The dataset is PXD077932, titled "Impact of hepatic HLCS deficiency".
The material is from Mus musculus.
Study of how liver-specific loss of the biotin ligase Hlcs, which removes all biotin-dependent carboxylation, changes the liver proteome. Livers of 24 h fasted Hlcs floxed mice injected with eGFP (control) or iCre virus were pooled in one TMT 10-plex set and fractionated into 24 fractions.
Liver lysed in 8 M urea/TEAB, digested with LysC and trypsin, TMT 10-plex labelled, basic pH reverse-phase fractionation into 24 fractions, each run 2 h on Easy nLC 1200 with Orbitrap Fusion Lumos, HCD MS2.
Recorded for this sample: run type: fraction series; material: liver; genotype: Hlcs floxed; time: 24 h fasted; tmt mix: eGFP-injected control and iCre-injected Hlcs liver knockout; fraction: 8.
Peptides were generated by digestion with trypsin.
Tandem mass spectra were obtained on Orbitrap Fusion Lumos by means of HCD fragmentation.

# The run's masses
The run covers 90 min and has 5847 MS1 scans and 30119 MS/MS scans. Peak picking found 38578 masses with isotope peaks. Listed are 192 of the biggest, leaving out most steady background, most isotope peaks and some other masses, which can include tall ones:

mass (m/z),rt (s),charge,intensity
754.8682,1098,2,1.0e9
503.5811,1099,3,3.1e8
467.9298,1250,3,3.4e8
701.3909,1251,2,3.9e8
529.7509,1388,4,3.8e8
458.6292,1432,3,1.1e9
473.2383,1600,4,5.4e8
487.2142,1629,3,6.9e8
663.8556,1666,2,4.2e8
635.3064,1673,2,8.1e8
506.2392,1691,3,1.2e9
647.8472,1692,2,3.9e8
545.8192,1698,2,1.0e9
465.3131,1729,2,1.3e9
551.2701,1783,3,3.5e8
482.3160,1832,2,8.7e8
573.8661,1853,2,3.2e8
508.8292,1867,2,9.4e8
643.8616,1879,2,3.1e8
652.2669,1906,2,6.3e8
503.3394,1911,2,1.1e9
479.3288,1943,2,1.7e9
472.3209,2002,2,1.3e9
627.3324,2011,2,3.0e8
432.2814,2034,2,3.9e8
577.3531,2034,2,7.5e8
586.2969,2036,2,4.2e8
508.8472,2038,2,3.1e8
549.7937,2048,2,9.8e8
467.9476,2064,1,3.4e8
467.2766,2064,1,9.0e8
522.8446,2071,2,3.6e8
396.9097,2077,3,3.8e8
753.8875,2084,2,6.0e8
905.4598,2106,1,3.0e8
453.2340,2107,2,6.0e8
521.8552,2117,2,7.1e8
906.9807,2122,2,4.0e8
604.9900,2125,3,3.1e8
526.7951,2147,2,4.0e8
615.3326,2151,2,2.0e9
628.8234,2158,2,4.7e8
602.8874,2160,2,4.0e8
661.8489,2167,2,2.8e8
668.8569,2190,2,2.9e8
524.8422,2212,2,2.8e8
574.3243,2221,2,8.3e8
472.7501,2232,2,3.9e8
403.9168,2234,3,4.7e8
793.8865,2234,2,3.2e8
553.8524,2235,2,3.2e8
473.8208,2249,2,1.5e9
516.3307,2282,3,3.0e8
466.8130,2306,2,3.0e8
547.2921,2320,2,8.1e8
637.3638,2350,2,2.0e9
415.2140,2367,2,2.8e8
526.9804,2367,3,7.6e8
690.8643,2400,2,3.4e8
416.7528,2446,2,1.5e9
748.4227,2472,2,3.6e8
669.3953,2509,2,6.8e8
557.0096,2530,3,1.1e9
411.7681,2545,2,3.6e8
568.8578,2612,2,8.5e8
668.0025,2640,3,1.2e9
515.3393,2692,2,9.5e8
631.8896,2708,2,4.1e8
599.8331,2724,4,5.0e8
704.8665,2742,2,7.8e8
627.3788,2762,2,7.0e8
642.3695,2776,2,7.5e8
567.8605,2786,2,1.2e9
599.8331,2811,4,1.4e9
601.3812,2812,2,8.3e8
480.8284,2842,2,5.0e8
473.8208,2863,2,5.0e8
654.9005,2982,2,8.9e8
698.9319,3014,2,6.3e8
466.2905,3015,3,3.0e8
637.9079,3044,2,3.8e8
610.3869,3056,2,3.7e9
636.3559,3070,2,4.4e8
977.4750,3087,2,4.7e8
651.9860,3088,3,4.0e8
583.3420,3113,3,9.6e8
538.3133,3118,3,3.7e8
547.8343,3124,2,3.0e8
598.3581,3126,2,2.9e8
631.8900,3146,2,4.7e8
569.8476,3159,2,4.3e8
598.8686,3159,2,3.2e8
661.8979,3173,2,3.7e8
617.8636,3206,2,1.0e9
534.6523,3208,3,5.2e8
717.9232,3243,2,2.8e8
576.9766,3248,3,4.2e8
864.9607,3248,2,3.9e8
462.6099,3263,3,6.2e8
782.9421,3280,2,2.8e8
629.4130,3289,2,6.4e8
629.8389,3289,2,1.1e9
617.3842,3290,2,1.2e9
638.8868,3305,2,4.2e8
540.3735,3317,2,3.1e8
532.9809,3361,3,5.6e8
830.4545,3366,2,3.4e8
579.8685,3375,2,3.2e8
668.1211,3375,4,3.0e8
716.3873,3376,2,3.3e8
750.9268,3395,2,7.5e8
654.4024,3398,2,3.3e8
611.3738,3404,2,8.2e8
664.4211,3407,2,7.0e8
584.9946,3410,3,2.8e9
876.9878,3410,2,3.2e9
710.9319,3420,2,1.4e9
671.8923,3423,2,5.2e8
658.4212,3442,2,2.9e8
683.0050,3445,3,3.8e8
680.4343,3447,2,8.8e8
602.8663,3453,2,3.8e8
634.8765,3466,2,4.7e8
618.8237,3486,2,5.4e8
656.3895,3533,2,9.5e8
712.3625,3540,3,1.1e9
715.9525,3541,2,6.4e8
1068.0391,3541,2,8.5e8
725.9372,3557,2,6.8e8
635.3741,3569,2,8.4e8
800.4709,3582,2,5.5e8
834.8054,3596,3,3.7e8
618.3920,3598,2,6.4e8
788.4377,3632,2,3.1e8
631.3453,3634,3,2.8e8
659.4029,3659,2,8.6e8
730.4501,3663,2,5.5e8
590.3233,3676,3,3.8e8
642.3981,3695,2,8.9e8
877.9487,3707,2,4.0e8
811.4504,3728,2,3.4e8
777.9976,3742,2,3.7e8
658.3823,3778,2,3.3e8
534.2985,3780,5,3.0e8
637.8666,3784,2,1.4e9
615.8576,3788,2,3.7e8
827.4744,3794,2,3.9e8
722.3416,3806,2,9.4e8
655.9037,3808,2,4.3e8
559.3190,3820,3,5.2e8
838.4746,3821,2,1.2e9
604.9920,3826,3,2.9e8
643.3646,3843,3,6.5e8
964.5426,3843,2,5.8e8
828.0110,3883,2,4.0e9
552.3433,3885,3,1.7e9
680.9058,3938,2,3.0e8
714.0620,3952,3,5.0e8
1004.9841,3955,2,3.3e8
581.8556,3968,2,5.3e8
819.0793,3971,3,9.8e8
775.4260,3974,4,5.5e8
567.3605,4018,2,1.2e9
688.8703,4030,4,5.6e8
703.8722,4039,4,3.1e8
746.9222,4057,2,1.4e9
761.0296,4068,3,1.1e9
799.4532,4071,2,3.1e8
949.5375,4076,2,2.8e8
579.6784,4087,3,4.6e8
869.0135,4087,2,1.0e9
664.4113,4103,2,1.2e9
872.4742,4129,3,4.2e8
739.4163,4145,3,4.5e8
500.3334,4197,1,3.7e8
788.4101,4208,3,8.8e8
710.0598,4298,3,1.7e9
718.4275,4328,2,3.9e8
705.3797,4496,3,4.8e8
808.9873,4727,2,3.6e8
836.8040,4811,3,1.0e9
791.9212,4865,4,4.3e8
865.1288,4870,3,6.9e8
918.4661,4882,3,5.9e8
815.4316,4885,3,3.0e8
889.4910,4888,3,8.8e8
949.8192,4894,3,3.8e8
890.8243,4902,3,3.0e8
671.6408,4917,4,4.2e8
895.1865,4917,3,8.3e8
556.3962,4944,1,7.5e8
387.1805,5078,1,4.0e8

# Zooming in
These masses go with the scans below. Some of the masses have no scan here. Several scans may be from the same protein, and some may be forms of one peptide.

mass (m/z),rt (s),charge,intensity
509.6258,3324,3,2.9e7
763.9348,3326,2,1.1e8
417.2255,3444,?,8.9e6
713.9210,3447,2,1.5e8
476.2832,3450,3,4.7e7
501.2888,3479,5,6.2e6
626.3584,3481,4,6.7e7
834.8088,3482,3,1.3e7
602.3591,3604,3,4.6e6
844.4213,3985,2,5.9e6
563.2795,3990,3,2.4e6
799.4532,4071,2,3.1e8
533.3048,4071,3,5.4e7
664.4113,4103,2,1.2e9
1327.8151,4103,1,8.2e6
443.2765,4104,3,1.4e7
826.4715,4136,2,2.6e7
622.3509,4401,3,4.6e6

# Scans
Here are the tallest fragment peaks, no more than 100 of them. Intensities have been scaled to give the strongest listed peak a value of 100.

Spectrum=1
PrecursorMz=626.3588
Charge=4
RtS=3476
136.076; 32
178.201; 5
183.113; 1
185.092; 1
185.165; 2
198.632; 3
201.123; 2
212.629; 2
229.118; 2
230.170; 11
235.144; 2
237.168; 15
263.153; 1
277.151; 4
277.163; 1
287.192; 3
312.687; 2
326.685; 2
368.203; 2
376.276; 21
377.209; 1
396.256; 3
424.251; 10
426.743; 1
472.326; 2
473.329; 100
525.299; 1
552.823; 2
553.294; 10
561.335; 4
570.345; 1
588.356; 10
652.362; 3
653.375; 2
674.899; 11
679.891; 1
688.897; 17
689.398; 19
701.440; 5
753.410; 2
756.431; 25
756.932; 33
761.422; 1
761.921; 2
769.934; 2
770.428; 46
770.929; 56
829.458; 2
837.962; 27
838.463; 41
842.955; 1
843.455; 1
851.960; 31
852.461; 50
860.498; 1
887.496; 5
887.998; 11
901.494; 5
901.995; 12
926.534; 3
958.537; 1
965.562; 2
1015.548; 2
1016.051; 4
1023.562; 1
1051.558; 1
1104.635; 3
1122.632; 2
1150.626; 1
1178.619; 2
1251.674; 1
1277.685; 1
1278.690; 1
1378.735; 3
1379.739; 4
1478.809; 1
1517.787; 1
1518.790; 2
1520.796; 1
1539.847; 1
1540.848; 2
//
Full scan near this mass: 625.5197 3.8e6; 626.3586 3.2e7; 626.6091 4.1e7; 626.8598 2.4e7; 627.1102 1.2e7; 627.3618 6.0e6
Likeliest peptide: [+229.1629]-GHEVTVLRPSAYYVLDPK[+229.1629]
Certainty: very high
Runners-up: nothing close
Peaks accounted for:
imm. Y	136.076
int. VT-H2O	183.113
int. PS	185.092
int. VT	201.123
b2++	212.629
int. EV	229.118
cleaved tag	230.170
y2++	237.168
b3++	277.151
b1	287.192
b4++	326.685
b5-H2O++	368.203
y1	376.276
b5++	377.209
a2	396.256
b2	424.251
b6++	426.743
y2	473.329
a3	525.299
b8-NH3++	552.823
b3	553.294
b8++	561.335
y3-H2O	570.345
y3	588.356
b4	652.362
b10++	653.375
b11-H2O++	679.891
b11++	688.897
b11++ 13C	689.398
y4	701.440
b5	753.410
b12-H2O++	761.422
b12-NH3++	761.921
b12++	770.428
b12++ 13C	770.929
b13-H2O++	842.955
b13-H2O++ 13C	843.455
b13++	851.960
b13++ 13C	852.461
b14++	901.494
b7	965.562
b16++	1015.548
b16++ 13C	1016.051
b8-NH3	1104.635
b12	1539.847
b12 13C	1540.848

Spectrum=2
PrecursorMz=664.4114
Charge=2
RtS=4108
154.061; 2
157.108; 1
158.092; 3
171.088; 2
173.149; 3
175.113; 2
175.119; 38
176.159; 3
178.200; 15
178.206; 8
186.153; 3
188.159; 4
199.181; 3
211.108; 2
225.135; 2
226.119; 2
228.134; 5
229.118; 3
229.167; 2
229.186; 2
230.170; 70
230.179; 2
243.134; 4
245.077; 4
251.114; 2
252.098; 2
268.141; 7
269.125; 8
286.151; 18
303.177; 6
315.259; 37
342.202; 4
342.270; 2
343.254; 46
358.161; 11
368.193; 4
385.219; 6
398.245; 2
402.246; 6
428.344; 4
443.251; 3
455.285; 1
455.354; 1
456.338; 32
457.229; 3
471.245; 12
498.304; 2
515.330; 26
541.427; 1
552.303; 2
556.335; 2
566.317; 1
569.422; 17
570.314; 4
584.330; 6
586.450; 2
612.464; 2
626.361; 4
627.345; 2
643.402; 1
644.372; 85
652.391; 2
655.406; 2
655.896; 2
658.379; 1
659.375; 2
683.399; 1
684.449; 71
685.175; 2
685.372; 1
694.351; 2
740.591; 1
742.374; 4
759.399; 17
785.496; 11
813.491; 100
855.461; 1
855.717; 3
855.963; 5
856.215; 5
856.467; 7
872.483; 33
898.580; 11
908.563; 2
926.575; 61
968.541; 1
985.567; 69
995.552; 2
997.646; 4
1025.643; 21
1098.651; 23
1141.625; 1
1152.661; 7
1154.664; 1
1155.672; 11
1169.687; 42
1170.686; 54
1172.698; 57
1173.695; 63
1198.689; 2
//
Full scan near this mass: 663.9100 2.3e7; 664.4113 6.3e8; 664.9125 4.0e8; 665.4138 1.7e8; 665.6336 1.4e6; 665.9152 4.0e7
Likeliest peptide: [+229.1629]-IILDELVQR
Certainty: very high
Runners-up: nothing close
Peaks accounted for:
y1-H2O	157.108
y1-NH3	158.092
y1	175.119
int. VQ	228.134
int. LD	229.118
cleaved tag	230.170
int. EL	243.134
int. DE	245.077
y2-NH3	286.151
y2	303.177
a1	315.259
int. ILD	342.202
b1	343.254
int. LDE	358.161
y3-NH3	385.219
y3	402.246
a2	428.344
b2	456.338
int. DELV	457.229
int. ILDE	471.245
y4-NH3	498.304
y4	515.330
a3	541.427
b3	569.422
y5-H2O	626.361
y5-NH3	627.345
y5	644.372
prec-H2O++	655.406
prec-NH3++	655.896
b4	684.449
y6-NH3	742.374
y6	759.399
a5	785.496
b5	813.491
y7-NH3	855.461
y7	872.483
a6	898.580
b6-H2O	908.563
b6	926.575
y8-NH3	968.541
y8	985.567
a7	997.646
b7	1025.643

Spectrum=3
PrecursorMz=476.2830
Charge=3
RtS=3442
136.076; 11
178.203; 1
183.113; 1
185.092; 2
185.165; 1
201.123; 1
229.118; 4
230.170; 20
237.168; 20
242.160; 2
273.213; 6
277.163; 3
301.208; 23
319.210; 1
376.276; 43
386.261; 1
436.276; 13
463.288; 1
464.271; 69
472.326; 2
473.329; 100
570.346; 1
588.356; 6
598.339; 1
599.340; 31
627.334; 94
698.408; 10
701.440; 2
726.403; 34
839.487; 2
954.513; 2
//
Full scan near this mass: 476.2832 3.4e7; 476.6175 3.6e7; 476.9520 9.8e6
Compared with scan 1, the neutral mass is about 1075.58 Da lighter. Shared peaks include that scan's y1, y2, y2++, y3 and y4. Moved by the same mass: that scan's b12 to 464.271 (b2 here).
Likeliest peptide: [+229.1629]-AYYVLDPK[+229.1629]
Certainty: very high
Runners-up: nothing close
Peaks accounted for:
imm. Y	136.076
int. LD-CO	201.123
int. LD	229.118
cleaved tag	230.170
y2++	237.168
a1	273.213
b1	301.208
y1	376.276
a2	436.276
b2	464.271
y2	473.329
y3-H2O	570.346
y3	588.356
a3	599.340
b3	627.334
a4	698.408
y4	701.440
b4	726.403
b5	839.487
b6	954.513

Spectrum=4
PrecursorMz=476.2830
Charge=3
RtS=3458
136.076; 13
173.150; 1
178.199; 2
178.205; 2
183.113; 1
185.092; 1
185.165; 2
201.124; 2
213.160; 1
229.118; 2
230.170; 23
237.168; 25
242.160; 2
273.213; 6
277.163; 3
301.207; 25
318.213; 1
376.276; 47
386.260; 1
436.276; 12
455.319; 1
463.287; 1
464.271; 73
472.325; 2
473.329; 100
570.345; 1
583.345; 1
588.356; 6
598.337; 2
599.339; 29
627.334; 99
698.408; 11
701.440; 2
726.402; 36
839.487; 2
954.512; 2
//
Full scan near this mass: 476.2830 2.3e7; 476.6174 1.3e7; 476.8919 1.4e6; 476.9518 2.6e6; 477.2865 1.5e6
The same precursor as scan 3 and at about the same time. Recurring here: that scan's b4, b5, b6, y1, y2, y2++, y3 and y4.
Likeliest peptide: [+229.1629]-AYYVLDPK[+229.1629]
Certainty: very high
Runners-up: nothing close
Peaks accounted for:
imm. Y	136.076
int. VL-CO	185.165
int. LD-CO	201.124
int. VL	213.160
int. LD	229.118
cleaved tag	230.170
y2++	237.168
a1	273.213
b1	301.207
y1	376.276
a2	436.276
y2-H2O	455.319
b2	464.271
y2	473.329
y3-H2O	570.345
y3	588.356
a3	599.339
b3	627.334
a4	698.408
y4	701.440
b4	726.402
b5	839.487
b6	954.512

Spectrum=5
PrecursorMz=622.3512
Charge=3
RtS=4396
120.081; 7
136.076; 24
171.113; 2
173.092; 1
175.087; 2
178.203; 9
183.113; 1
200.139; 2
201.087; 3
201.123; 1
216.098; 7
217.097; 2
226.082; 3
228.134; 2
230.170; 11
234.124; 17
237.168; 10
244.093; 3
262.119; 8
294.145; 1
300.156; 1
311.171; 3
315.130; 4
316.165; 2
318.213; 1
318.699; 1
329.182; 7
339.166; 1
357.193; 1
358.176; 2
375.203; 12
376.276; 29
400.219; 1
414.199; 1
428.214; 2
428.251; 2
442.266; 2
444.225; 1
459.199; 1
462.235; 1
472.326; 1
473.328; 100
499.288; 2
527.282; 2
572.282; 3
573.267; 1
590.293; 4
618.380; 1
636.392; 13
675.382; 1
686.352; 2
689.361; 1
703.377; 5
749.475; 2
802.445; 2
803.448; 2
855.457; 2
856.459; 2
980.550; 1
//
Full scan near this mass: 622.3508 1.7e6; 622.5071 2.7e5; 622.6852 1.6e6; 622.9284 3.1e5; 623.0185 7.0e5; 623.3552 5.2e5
Likeliest peptide: NFISQIVAENLYPK[+229.1629]
Certainty: very high
Runners-up: nothing close
Peaks accounted for:
imm. F	120.081
imm. Y	136.076
int. VA	171.113
int. AE-CO	173.092
int. IS-H2O	183.113
int. NL-CO	200.139
int. AE	201.087
int. IS	201.123
int. SQ	216.098
int. EN-H2O	226.082
int. NL	228.134
cleaved tag	230.170
a2	234.124
y2++	237.168
int. EN	244.093
b2	262.119
int. VAE	300.156
int. ISQ-H2O	311.171
int. AEN	315.130
y3++	318.699
int. ISQ	329.182
b3-H2O	357.193
b3-NH3	358.176
b3	375.203
y1	376.276
int. VAEN	414.199
int. AENL	428.214
int. SQIV	428.251
int. ISQI	442.266
b4-H2O	444.225
b4	462.235
y2	473.328
b5-H2O	572.282
b5-NH3	573.267
b5	590.293
y3-H2O	618.380
y3	636.392
a6	675.382
b6-NH3	686.352
b6	703.377
y4	749.475
b7	802.445
b8-NH3	856.459

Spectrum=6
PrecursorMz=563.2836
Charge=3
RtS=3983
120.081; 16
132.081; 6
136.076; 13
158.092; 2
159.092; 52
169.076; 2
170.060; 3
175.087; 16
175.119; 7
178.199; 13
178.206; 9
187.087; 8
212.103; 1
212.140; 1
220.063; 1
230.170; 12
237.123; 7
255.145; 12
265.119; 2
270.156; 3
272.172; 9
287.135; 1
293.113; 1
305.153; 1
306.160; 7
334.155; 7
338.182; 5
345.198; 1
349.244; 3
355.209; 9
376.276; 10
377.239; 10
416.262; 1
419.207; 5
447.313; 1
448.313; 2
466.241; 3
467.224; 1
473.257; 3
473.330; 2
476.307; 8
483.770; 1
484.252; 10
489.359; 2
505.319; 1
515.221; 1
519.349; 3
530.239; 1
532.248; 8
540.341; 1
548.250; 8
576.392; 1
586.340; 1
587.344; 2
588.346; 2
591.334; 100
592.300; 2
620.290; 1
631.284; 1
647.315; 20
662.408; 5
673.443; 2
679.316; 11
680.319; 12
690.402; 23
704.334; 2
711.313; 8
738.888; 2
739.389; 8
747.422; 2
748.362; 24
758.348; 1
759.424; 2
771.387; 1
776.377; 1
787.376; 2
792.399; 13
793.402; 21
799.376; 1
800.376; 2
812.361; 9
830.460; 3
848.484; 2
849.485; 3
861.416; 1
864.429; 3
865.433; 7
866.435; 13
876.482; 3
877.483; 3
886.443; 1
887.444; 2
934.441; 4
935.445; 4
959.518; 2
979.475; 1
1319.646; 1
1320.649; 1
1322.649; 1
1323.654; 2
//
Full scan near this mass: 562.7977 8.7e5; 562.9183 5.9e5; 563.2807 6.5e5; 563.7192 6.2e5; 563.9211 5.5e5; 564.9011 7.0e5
Likeliest peptide: [+229.1629]-FVDVWTYEM[+15.9949]PR
Certainty: very high
Runners-up: nothing close
Peaks accounted for:
imm. F	120.081
imm. Y	136.076
y1-NH3	158.092
imm. W	159.092
y1	175.119
cleaved tag	230.170
int. TY-CO	237.123
y2-NH3	255.145
int. TY	265.119
y2	272.172
int. YE	293.113
a1	349.244
y3-CH4SO	355.209
b1	377.239
y3	419.207
a2	448.313
b2	476.307
y4-CH4SO	484.252
y4-H2O	530.239
y4	548.250
b3	591.334
y5-CH4SO	647.315
a4	662.408
b4	690.402
y5	711.313
y6-CH4SO	748.362
y6	812.361
a5	848.484
b5	876.482
b5 13C	877.483
y7-CH4SO	934.441
y7-CH4SO 13C	935.445
b6-H2O	959.518

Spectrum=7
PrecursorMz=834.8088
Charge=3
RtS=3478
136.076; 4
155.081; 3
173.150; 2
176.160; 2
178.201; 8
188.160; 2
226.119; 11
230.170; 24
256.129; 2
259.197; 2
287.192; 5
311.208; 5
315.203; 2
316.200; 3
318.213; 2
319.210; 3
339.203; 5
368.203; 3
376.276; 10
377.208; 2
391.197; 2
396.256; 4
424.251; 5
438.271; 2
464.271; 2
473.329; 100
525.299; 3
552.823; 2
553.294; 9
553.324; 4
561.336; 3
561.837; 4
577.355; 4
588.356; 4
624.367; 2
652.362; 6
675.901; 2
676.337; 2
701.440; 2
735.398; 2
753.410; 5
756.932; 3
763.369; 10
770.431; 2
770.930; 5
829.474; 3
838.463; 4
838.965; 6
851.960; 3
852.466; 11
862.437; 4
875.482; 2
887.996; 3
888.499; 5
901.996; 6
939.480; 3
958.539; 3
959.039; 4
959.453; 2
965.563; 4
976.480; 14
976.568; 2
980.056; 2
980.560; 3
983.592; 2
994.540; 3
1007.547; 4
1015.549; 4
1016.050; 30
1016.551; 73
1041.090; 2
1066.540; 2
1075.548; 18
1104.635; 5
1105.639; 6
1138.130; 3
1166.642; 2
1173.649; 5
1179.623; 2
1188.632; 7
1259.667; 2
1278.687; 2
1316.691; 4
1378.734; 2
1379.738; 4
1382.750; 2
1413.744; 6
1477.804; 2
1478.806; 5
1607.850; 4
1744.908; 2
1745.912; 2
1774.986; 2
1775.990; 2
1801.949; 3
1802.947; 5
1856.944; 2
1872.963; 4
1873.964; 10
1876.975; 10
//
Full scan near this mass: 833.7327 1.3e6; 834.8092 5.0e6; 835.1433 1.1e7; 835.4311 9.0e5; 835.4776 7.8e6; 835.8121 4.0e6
Same neutral mass as scan 1, in a different charge state and at about the same time. The peaks in common include scan 1's b8++, b12++, b13++, b16++, y1, y2, y3 and y4.
Likeliest peptide: [+229.1629]-GHEVTVLRPSAYYVLDPK[+229.1629]
Certainty: very high
Runners-up: nothing close
Peaks accounted for:
imm. Y	136.076
cleaved tag	230.170
int. PSA	256.129
a1	259.197
b1	287.192
b5-H2O++	368.203
y1	376.276
b5++	377.208
a2	396.256
b2	424.251
y2	473.329
a3	525.299
b8-NH3++	552.823
b3	553.294
b8++	561.336
b8++ 13C	561.837
y3	588.356
a4	624.367
b4	652.362
y4	701.440
b5-H2O	735.398
b5	753.410
b12++	770.431
b13++	851.960
b7	965.563
b16++	1015.549
b8-NH3	1104.635
b8-NH3 13C	1105.639

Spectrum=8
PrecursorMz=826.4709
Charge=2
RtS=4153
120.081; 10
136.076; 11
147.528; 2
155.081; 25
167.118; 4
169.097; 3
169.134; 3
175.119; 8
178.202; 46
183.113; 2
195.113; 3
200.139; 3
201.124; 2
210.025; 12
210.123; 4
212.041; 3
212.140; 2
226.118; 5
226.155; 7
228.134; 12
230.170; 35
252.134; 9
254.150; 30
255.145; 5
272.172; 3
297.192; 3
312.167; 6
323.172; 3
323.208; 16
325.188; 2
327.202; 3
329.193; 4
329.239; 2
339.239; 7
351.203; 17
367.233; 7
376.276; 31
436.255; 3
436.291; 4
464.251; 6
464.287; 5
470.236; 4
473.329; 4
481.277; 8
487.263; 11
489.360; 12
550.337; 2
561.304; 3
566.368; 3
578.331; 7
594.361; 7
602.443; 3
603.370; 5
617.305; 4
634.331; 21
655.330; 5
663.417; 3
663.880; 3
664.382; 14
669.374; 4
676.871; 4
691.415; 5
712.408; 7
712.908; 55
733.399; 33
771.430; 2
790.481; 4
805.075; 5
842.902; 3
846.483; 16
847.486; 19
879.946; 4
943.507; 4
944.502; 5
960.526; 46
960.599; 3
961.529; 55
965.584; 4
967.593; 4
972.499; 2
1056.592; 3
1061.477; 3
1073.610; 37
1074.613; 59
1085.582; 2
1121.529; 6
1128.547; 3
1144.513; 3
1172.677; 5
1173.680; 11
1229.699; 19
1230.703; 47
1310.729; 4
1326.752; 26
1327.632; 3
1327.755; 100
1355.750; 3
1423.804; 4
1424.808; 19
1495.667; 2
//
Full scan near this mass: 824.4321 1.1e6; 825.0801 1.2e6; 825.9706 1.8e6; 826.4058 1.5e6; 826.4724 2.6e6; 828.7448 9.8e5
Likeliest peptide: [+229.1629]-HRAPVQVTDSRR isolated at M+1
Certainty: very low
Runners-up: nothing close
Peaks accounted for:
y1	175.119
cleaved tag	230.170
a1	339.239
b1	367.233
a3	566.368
b3	594.361
y5-NH3	617.305
y5	634.331
b4	691.415
y6	733.399
b5	790.481
y8-NH3	943.507
y8	960.526
y8 13C	961.529

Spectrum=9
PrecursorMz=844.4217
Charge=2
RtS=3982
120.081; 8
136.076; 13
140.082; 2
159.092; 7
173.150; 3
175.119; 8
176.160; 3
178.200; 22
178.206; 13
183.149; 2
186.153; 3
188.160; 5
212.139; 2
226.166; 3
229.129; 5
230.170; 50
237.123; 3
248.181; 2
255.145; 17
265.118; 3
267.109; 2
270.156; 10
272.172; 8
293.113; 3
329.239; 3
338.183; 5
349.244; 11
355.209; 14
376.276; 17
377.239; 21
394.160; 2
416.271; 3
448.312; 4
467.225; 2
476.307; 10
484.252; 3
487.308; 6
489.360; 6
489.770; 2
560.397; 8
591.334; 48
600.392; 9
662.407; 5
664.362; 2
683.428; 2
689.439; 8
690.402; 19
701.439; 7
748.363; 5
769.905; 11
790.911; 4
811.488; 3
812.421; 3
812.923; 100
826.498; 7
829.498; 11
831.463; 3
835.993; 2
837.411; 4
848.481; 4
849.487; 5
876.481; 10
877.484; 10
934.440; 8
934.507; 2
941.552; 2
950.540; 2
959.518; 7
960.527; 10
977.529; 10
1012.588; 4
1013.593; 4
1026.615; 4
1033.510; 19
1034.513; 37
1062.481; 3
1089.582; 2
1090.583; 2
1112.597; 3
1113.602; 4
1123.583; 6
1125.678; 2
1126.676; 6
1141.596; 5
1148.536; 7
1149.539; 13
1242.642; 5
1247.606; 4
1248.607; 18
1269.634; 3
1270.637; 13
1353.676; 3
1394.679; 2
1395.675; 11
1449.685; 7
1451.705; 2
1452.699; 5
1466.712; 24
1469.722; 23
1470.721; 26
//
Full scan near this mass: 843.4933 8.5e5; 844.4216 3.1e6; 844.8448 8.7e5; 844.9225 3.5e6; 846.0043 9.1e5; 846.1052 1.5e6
Same neutral mass as scan 6, at another charge and at about the same time. Recurring here: scan 6's b1, b2, b3, b4, b5, y1 and y2.
Likeliest peptide: [+229.1629]-FVDVWTYEM[+15.9949]PR
Certainty: very high
Runners-up: nothing close
Peaks accounted for:
imm. F	120.081
imm. Y	136.076
imm. W	159.092
y1	175.119
cleaved tag	230.170
y2-NH3	255.145
y2	272.172
a1	349.244
y3-CH4SO	355.209
b1	377.239
int. TYE	394.160
a2	448.312
b2	476.307
y4-CH4SO	484.252
b3	591.334
a4	662.407
b4	690.402
y6-CH4SO	748.363
prec-CH4SO++	812.421
a5	848.481
b5	876.481
b5 13C	877.484
y7-CH4SO	934.440
b6-H2O	959.518
b6	977.529
y8-CH4SO	1033.510
y9-CH4SO	1148.536
y10-CH4SO	1247.606
b8	1269.634

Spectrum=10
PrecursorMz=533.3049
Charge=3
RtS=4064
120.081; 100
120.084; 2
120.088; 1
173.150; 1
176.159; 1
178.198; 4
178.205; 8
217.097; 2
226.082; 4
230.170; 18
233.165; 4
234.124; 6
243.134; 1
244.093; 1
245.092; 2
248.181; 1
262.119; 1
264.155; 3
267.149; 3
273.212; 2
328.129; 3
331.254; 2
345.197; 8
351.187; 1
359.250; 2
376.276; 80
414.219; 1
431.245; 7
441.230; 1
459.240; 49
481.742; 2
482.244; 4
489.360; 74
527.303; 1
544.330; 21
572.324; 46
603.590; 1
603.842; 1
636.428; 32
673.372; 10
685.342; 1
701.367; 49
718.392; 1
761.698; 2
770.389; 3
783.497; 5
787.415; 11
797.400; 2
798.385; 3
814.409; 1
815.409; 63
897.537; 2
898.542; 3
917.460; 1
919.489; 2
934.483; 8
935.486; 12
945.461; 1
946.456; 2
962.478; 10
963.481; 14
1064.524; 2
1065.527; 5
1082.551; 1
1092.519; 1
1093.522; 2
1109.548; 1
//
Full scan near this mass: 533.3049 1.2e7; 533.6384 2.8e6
Likeliest peptide: [+229.1629]-DNLENFFIK[+229.1629]
Certainty: very high
Runners-up: nothing close
Peaks accounted for:
imm. F	120.081
int. EN-H2O	226.082
cleaved tag	230.170
int. NF-CO	234.124
int. LE	243.134
int. EN	244.093
int. NF	262.119
b1	345.197
y1-NH3	359.250
y1	376.276
a2	431.245
b2-H2O	441.230
b2	459.240
y2	489.360
prec-H2O+++	527.303
a3	544.330
b3	572.324
y3	636.428
a4	673.372
b4	701.367
y4	783.497
a5	787.415
b5-H2O	797.400
b5-NH3	798.385
b5	815.409
y5	897.537
a6	934.483
b6-NH3	945.461
b6	962.478
b7-NH3	1092.519
b7	1109.548

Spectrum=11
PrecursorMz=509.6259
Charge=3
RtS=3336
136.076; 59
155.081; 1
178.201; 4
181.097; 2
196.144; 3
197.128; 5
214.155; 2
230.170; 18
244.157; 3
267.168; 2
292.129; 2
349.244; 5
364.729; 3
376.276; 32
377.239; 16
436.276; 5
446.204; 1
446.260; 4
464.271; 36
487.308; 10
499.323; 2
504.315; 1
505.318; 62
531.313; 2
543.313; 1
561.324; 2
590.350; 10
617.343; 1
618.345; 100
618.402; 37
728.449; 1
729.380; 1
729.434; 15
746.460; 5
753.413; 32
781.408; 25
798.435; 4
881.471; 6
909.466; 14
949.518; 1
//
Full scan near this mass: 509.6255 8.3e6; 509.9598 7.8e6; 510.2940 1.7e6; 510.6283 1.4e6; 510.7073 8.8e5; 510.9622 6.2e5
Likeliest peptide: [+229.1629]-FSPGYQIEK[+229.1629]
Certainty: very high
Runners-up: nothing close
Peaks accounted for:
imm. Y	136.076
int. PG	155.081
cleaved tag	230.170
y2-H2O++	244.157
int. YQ	292.129
a1	349.244
y4-H2O++	364.729
y1	376.276
b1	377.239
a2	436.276
int. PGYQ	446.204
b2-H2O	446.260
b2	464.271
y2-H2O	487.308
y2	505.318
b3-H2O	543.313
b3	561.324
a4	590.350
b4	618.345
y3	618.402
y4-H2O	728.449
y4-NH3	729.434
y4	746.460
a5	753.413
b5	781.408
a6	881.471
b6	909.466
y6-NH3	949.518

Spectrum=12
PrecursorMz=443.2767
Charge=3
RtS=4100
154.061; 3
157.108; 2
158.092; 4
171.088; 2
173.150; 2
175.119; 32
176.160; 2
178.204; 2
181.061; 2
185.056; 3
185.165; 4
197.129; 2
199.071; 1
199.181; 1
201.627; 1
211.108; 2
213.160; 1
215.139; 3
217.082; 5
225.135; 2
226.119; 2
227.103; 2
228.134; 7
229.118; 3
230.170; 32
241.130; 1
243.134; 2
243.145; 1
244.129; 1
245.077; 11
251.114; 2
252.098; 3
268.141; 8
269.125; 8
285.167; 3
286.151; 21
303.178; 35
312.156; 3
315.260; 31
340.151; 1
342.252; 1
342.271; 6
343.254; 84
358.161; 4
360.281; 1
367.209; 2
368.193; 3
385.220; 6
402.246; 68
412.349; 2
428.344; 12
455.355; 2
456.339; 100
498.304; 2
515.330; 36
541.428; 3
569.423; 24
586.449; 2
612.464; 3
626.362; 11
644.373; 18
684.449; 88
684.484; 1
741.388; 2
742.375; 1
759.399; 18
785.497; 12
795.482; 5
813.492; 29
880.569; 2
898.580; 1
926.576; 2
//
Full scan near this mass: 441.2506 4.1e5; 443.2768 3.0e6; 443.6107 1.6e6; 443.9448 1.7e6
Same neutral mass as scan 2, in a different charge state and at about the same time. Recurring here: scan 2's b5, b6, y1, y2, y3, y4, y5 and y6.
Likeliest peptide: [+229.1629]-IILDELVQR
Certainty: very high
Runners-up: nothing close
Peaks accounted for:
y1-H2O	157.108
y1-NH3	158.092
y1	175.119
int. LV-CO	185.165
y3++	201.627
int. LV	213.160
int. EL-CO	215.139
int. DE-CO	217.082
int. VQ	228.134
int. LD	229.118
cleaved tag	230.170
int. EL	243.134
int. DE	245.077
y2-H2O	285.167
y2-NH3	286.151
y2	303.178
a1	315.260
int. LDE-H2O	340.151
b1	343.254
int. LDE	358.161
y3-NH3	385.220
y3	402.246
a2	428.344
b2	456.339
y4-NH3	498.304
y4	515.330
a3	541.428
b3	569.423
y5-H2O	626.362
y5	644.373
b4	684.449
y6-H2O	741.388
y6-NH3	742.375
y6	759.399
a5	785.497
b5-H2O	795.482
b5	813.492
a6	898.580
b6	926.576

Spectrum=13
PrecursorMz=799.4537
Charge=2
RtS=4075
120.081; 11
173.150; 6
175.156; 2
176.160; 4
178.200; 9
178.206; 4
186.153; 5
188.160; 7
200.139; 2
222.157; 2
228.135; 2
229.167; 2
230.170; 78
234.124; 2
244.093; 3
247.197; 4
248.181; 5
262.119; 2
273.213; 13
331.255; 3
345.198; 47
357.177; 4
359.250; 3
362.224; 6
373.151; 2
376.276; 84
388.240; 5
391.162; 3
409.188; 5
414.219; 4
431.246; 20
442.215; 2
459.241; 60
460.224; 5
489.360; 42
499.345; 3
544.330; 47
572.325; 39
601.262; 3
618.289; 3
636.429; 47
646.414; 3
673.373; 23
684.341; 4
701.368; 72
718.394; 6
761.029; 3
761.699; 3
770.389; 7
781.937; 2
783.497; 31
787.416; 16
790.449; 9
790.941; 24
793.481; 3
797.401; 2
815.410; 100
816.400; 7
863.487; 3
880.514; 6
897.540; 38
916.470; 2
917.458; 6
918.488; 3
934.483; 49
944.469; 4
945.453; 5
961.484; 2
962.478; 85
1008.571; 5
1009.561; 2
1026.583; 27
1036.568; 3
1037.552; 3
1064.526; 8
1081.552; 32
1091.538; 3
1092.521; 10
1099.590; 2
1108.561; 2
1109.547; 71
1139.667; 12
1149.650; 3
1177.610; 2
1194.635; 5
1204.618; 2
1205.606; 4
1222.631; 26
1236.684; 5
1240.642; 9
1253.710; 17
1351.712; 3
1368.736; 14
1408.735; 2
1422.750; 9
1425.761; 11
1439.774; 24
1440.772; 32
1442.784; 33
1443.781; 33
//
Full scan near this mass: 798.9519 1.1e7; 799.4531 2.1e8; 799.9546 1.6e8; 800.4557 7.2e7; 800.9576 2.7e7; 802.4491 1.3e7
Same neutral mass as scan 10, in a different charge state and at about the same time. The peaks in common include scan 10's b5, b6, b7, y1, y2, y3, y4 and y5.
Likeliest peptide: [+229.1629]-DNLENFFIK[+229.1629]
Certainty: very high
Runners-up: nothing close
Peaks accounted for:
imm. F	120.081
int. NL-CO	200.139
int. NL	228.135
cleaved tag	230.170
int. NF-CO	234.124
int. EN	244.093
int. NF	262.119
b1	345.198
int. NLE	357.177
y1-NH3	359.250
int. ENF-H2O	373.151
y1	376.276
int. ENF	391.162
int. NFF	409.188
a2	431.246
b2-NH3	442.215
b2	459.241
y2	489.360
a3	544.330
b3	572.325
y3	636.429
a4	673.373
b4-NH3	684.341
b4	701.368
y4	783.497
a5	787.416
prec-H2O++	790.449
prec-NH3++	790.941
b5-H2O	797.401
b5	815.410
y5-NH3	880.514
y5	897.540
a6	934.483
b6-H2O	944.469
b6-NH3	945.453
b6	962.478
y6-H2O	1008.571
y6-NH3	1009.561
y6	1026.583
a7	1081.552
b7-H2O	1091.538
b7-NH3	1092.521
b7	1109.547
y7	1139.667
a8	1194.635
b8-H2O	1204.618
b8-NH3	1205.606
b8	1222.631
y8-NH3	1236.684
y8	1253.710

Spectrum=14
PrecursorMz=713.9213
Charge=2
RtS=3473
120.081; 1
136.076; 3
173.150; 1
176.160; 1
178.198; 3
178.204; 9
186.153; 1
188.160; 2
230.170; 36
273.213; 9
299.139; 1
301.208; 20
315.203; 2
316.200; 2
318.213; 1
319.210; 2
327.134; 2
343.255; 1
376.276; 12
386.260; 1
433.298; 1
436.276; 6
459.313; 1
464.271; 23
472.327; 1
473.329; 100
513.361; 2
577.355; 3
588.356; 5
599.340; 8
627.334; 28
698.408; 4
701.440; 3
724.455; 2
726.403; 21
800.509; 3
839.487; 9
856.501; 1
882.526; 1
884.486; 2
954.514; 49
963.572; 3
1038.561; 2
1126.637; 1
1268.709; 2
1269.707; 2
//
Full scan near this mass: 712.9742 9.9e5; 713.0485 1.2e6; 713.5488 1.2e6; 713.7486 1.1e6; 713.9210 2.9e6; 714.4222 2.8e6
Same neutral mass as scan 3, at another charge. Shared peaks include scan 3's b3, b4, b5, b6, y1, y2, y3 and y4.
Likeliest peptide: [+229.1629]-AYYVLDPK[+229.1629]
Certainty: very high
Runners-up: nothing close
Peaks accounted for:
imm. Y	136.076
cleaved tag	230.170
a1	273.213
int. YY-CO	299.139
b1	301.208
int. YY	327.134
y1	376.276
a2	436.276
b2	464.271
y2	473.329
y3	588.356
a3	599.340
b3	627.334
a4	698.408
y4	701.440
b4	726.403
y5	800.509
b5	839.487
b6	954.514
y6	963.572
y7	1126.637

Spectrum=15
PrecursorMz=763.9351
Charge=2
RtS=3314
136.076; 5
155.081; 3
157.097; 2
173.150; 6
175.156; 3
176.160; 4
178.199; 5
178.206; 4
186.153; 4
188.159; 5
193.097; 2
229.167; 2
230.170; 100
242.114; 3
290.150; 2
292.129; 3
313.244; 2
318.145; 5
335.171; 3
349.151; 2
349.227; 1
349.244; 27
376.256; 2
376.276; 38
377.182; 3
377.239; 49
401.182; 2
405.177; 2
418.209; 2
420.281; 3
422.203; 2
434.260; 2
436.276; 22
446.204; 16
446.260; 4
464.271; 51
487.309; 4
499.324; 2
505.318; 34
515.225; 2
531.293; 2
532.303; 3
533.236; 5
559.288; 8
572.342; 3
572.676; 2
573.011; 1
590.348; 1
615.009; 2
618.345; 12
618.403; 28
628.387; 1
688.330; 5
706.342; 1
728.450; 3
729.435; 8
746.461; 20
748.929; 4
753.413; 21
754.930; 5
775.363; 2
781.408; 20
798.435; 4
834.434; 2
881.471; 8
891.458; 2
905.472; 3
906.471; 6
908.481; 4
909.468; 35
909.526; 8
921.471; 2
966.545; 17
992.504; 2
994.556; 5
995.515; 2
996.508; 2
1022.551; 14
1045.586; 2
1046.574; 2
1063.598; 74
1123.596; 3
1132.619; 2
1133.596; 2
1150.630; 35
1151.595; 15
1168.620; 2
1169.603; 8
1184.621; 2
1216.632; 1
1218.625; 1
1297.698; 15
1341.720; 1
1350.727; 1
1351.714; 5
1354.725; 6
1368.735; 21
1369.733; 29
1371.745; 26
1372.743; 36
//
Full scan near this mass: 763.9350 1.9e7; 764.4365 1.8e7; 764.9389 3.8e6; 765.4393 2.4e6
Same neutral mass as scan 11, in a different charge state and at about the same time. The peaks in common include scan 11's b2, b4, b5, b6, y1, y2, y3 and y4.
Likeliest peptide: [+229.1629]-FSPGYQIEK[+229.1629]
Certainty: very high
Runners-up: nothing close
Peaks accounted for:
imm. Y	136.076
int. PG	155.081
cleaved tag	230.170
int. SPG	242.114
int. YQ	292.129
int. PGY	318.145
int. GYQ	349.151
a1	349.244
y1	376.276
b1	377.239
int. SPGY	405.177
a2	436.276
int. PGYQ	446.204
b2-H2O	446.260
b2	464.271
y2-H2O	487.309
y2	505.318
y7++	532.303
int. PGYQI	559.288
a4	590.348
b4	618.345
y3	618.403
int. PGYQIE	688.330
y4-H2O	728.450
y4-NH3	729.435
y4	746.461
a5	753.413
prec-H2O++	754.930
b5	781.408
a6	881.471
b6-H2O	891.458
b6	909.468
y5	909.526
y6	966.545
a7	994.556
b7	1022.551
y7-H2O	1045.586
y7-NH3	1046.574
y7	1063.598
a8	1123.596
y8-H2O	1132.619
y8	1150.630
b8	1151.595

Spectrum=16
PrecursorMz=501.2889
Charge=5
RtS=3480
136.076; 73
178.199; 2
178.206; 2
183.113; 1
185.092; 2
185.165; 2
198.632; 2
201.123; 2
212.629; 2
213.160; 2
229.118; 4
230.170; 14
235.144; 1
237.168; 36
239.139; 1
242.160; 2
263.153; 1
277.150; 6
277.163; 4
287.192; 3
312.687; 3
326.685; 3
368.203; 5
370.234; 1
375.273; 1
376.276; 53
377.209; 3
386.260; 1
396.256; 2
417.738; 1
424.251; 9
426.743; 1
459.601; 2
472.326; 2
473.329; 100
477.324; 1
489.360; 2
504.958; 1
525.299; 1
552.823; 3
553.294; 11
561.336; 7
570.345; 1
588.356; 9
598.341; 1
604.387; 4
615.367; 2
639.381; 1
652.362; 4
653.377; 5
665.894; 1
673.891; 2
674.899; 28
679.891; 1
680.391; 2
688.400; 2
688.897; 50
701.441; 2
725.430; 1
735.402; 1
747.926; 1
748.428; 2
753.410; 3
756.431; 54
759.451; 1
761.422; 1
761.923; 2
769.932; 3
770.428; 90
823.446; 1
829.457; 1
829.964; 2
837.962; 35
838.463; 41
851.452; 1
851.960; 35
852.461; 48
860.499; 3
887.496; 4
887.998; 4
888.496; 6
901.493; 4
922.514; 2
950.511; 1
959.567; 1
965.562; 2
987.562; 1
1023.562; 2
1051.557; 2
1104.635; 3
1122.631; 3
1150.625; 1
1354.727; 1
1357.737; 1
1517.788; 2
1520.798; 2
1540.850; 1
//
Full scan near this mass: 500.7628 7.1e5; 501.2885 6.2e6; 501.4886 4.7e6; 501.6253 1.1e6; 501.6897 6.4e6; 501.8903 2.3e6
The same neutral mass as scan 1, in a different charge state and at about the same time. Recurring here: that scan's b12++, b13++, b14++, y1, y2, y2++, y3 and y4.
Likeliest peptide: [+229.1629]-GHEVTVLRPSAYYVLDPK[+229.1629]
Certainty: very high
Runners-up: nothing close
Peaks accounted for:
imm. Y	136.076
int. VT-H2O	183.113
int. PS	185.092
int. VL-CO	185.165
int. VT	201.123
b2++	212.629
int. VL	213.160
int. EV	229.118
cleaved tag	230.170
y2++	237.168
b3++	277.150
b1	287.192
b4++	326.685
b5-H2O++	368.203
y1	376.276
b5++	377.209
a2	396.256
b6-H2O++	417.738
b2	424.251
b6++	426.743
b11+++	459.601
y2	473.329
a3	525.299
b8-NH3++	552.823
b3	553.294
b8++	561.336
y3-H2O	570.345
y3	588.356
b4	652.362
b10++	653.377
b11-H2O++	679.891
b11-H2O++ 13C	680.391
b11++	688.897
y4	701.441
b5-H2O	735.402
b5	753.410
b12-H2O++	761.422
b12-H2O++ 13C	761.923
b12++	770.428
b13++	851.960
b13++ 13C	852.461
b14++	901.493
b7	965.562
b8-NH3	1104.635

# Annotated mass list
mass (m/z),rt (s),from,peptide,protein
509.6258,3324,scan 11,[+229.1629]-FSPGYQIEK[+229.1629],Ugt2b17
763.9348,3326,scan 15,[+229.1629]-FSPGYQIEK[+229.1629],Ugt2b17
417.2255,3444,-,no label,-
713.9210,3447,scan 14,[+229.1629]-AYYVLDPK[+229.1629],Ugt2b17
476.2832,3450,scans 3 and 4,[+229.1629]-AYYVLDPK[+229.1629],Ugt2b17
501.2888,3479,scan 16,[+229.1629]-GHEVTVLRPSAYYVLDPK[+229.1629],Ugt2b17
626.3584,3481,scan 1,[+229.1629]-GHEVTVLRPSAYYVLDPK[+229.1629],Ugt2b17
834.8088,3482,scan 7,[+229.1629]-GHEVTVLRPSAYYVLDPK[+229.1629],Ugt2b17
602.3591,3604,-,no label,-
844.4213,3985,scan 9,[+229.1629]-FVDVWTYEM[+15.9949]PR,Ugt2b17
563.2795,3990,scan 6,[+229.1629]-FVDVWTYEM[+15.9949]PR,Ugt2b17
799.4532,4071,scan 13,[+229.1629]-DNLENFFIK[+229.1629],Ugt2b17
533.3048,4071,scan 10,[+229.1629]-DNLENFFIK[+229.1629],Ugt2b17
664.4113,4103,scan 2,[+229.1629]-IILDELVQR,Ugt2b17
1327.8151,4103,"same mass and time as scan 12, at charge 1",[+229.1629]-IILDELVQR,Ugt2b17
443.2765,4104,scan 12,[+229.1629]-IILDELVQR,Ugt2b17
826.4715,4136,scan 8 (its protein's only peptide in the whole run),[+229.1629]-HRAPVQVTDSRR isolated at M+1 (only a guess),"Oxld1, if the peptide is right (rests on one peptide)"
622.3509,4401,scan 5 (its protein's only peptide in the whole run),NFISQIVAENLYPK[+229.1629],Tor1b (rests on one peptide)

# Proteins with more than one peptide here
- Scans 1, 2, 3, 4, 6, 7, 9, 10, 11, 12, 13, 14, 15 and 16: 6 peptides of UDP-glucuronosyltransferase 2B17 (Ugt2b17, P17717). These scans cover residues 41-67, 84-103 and 175-183 of its 530 residues.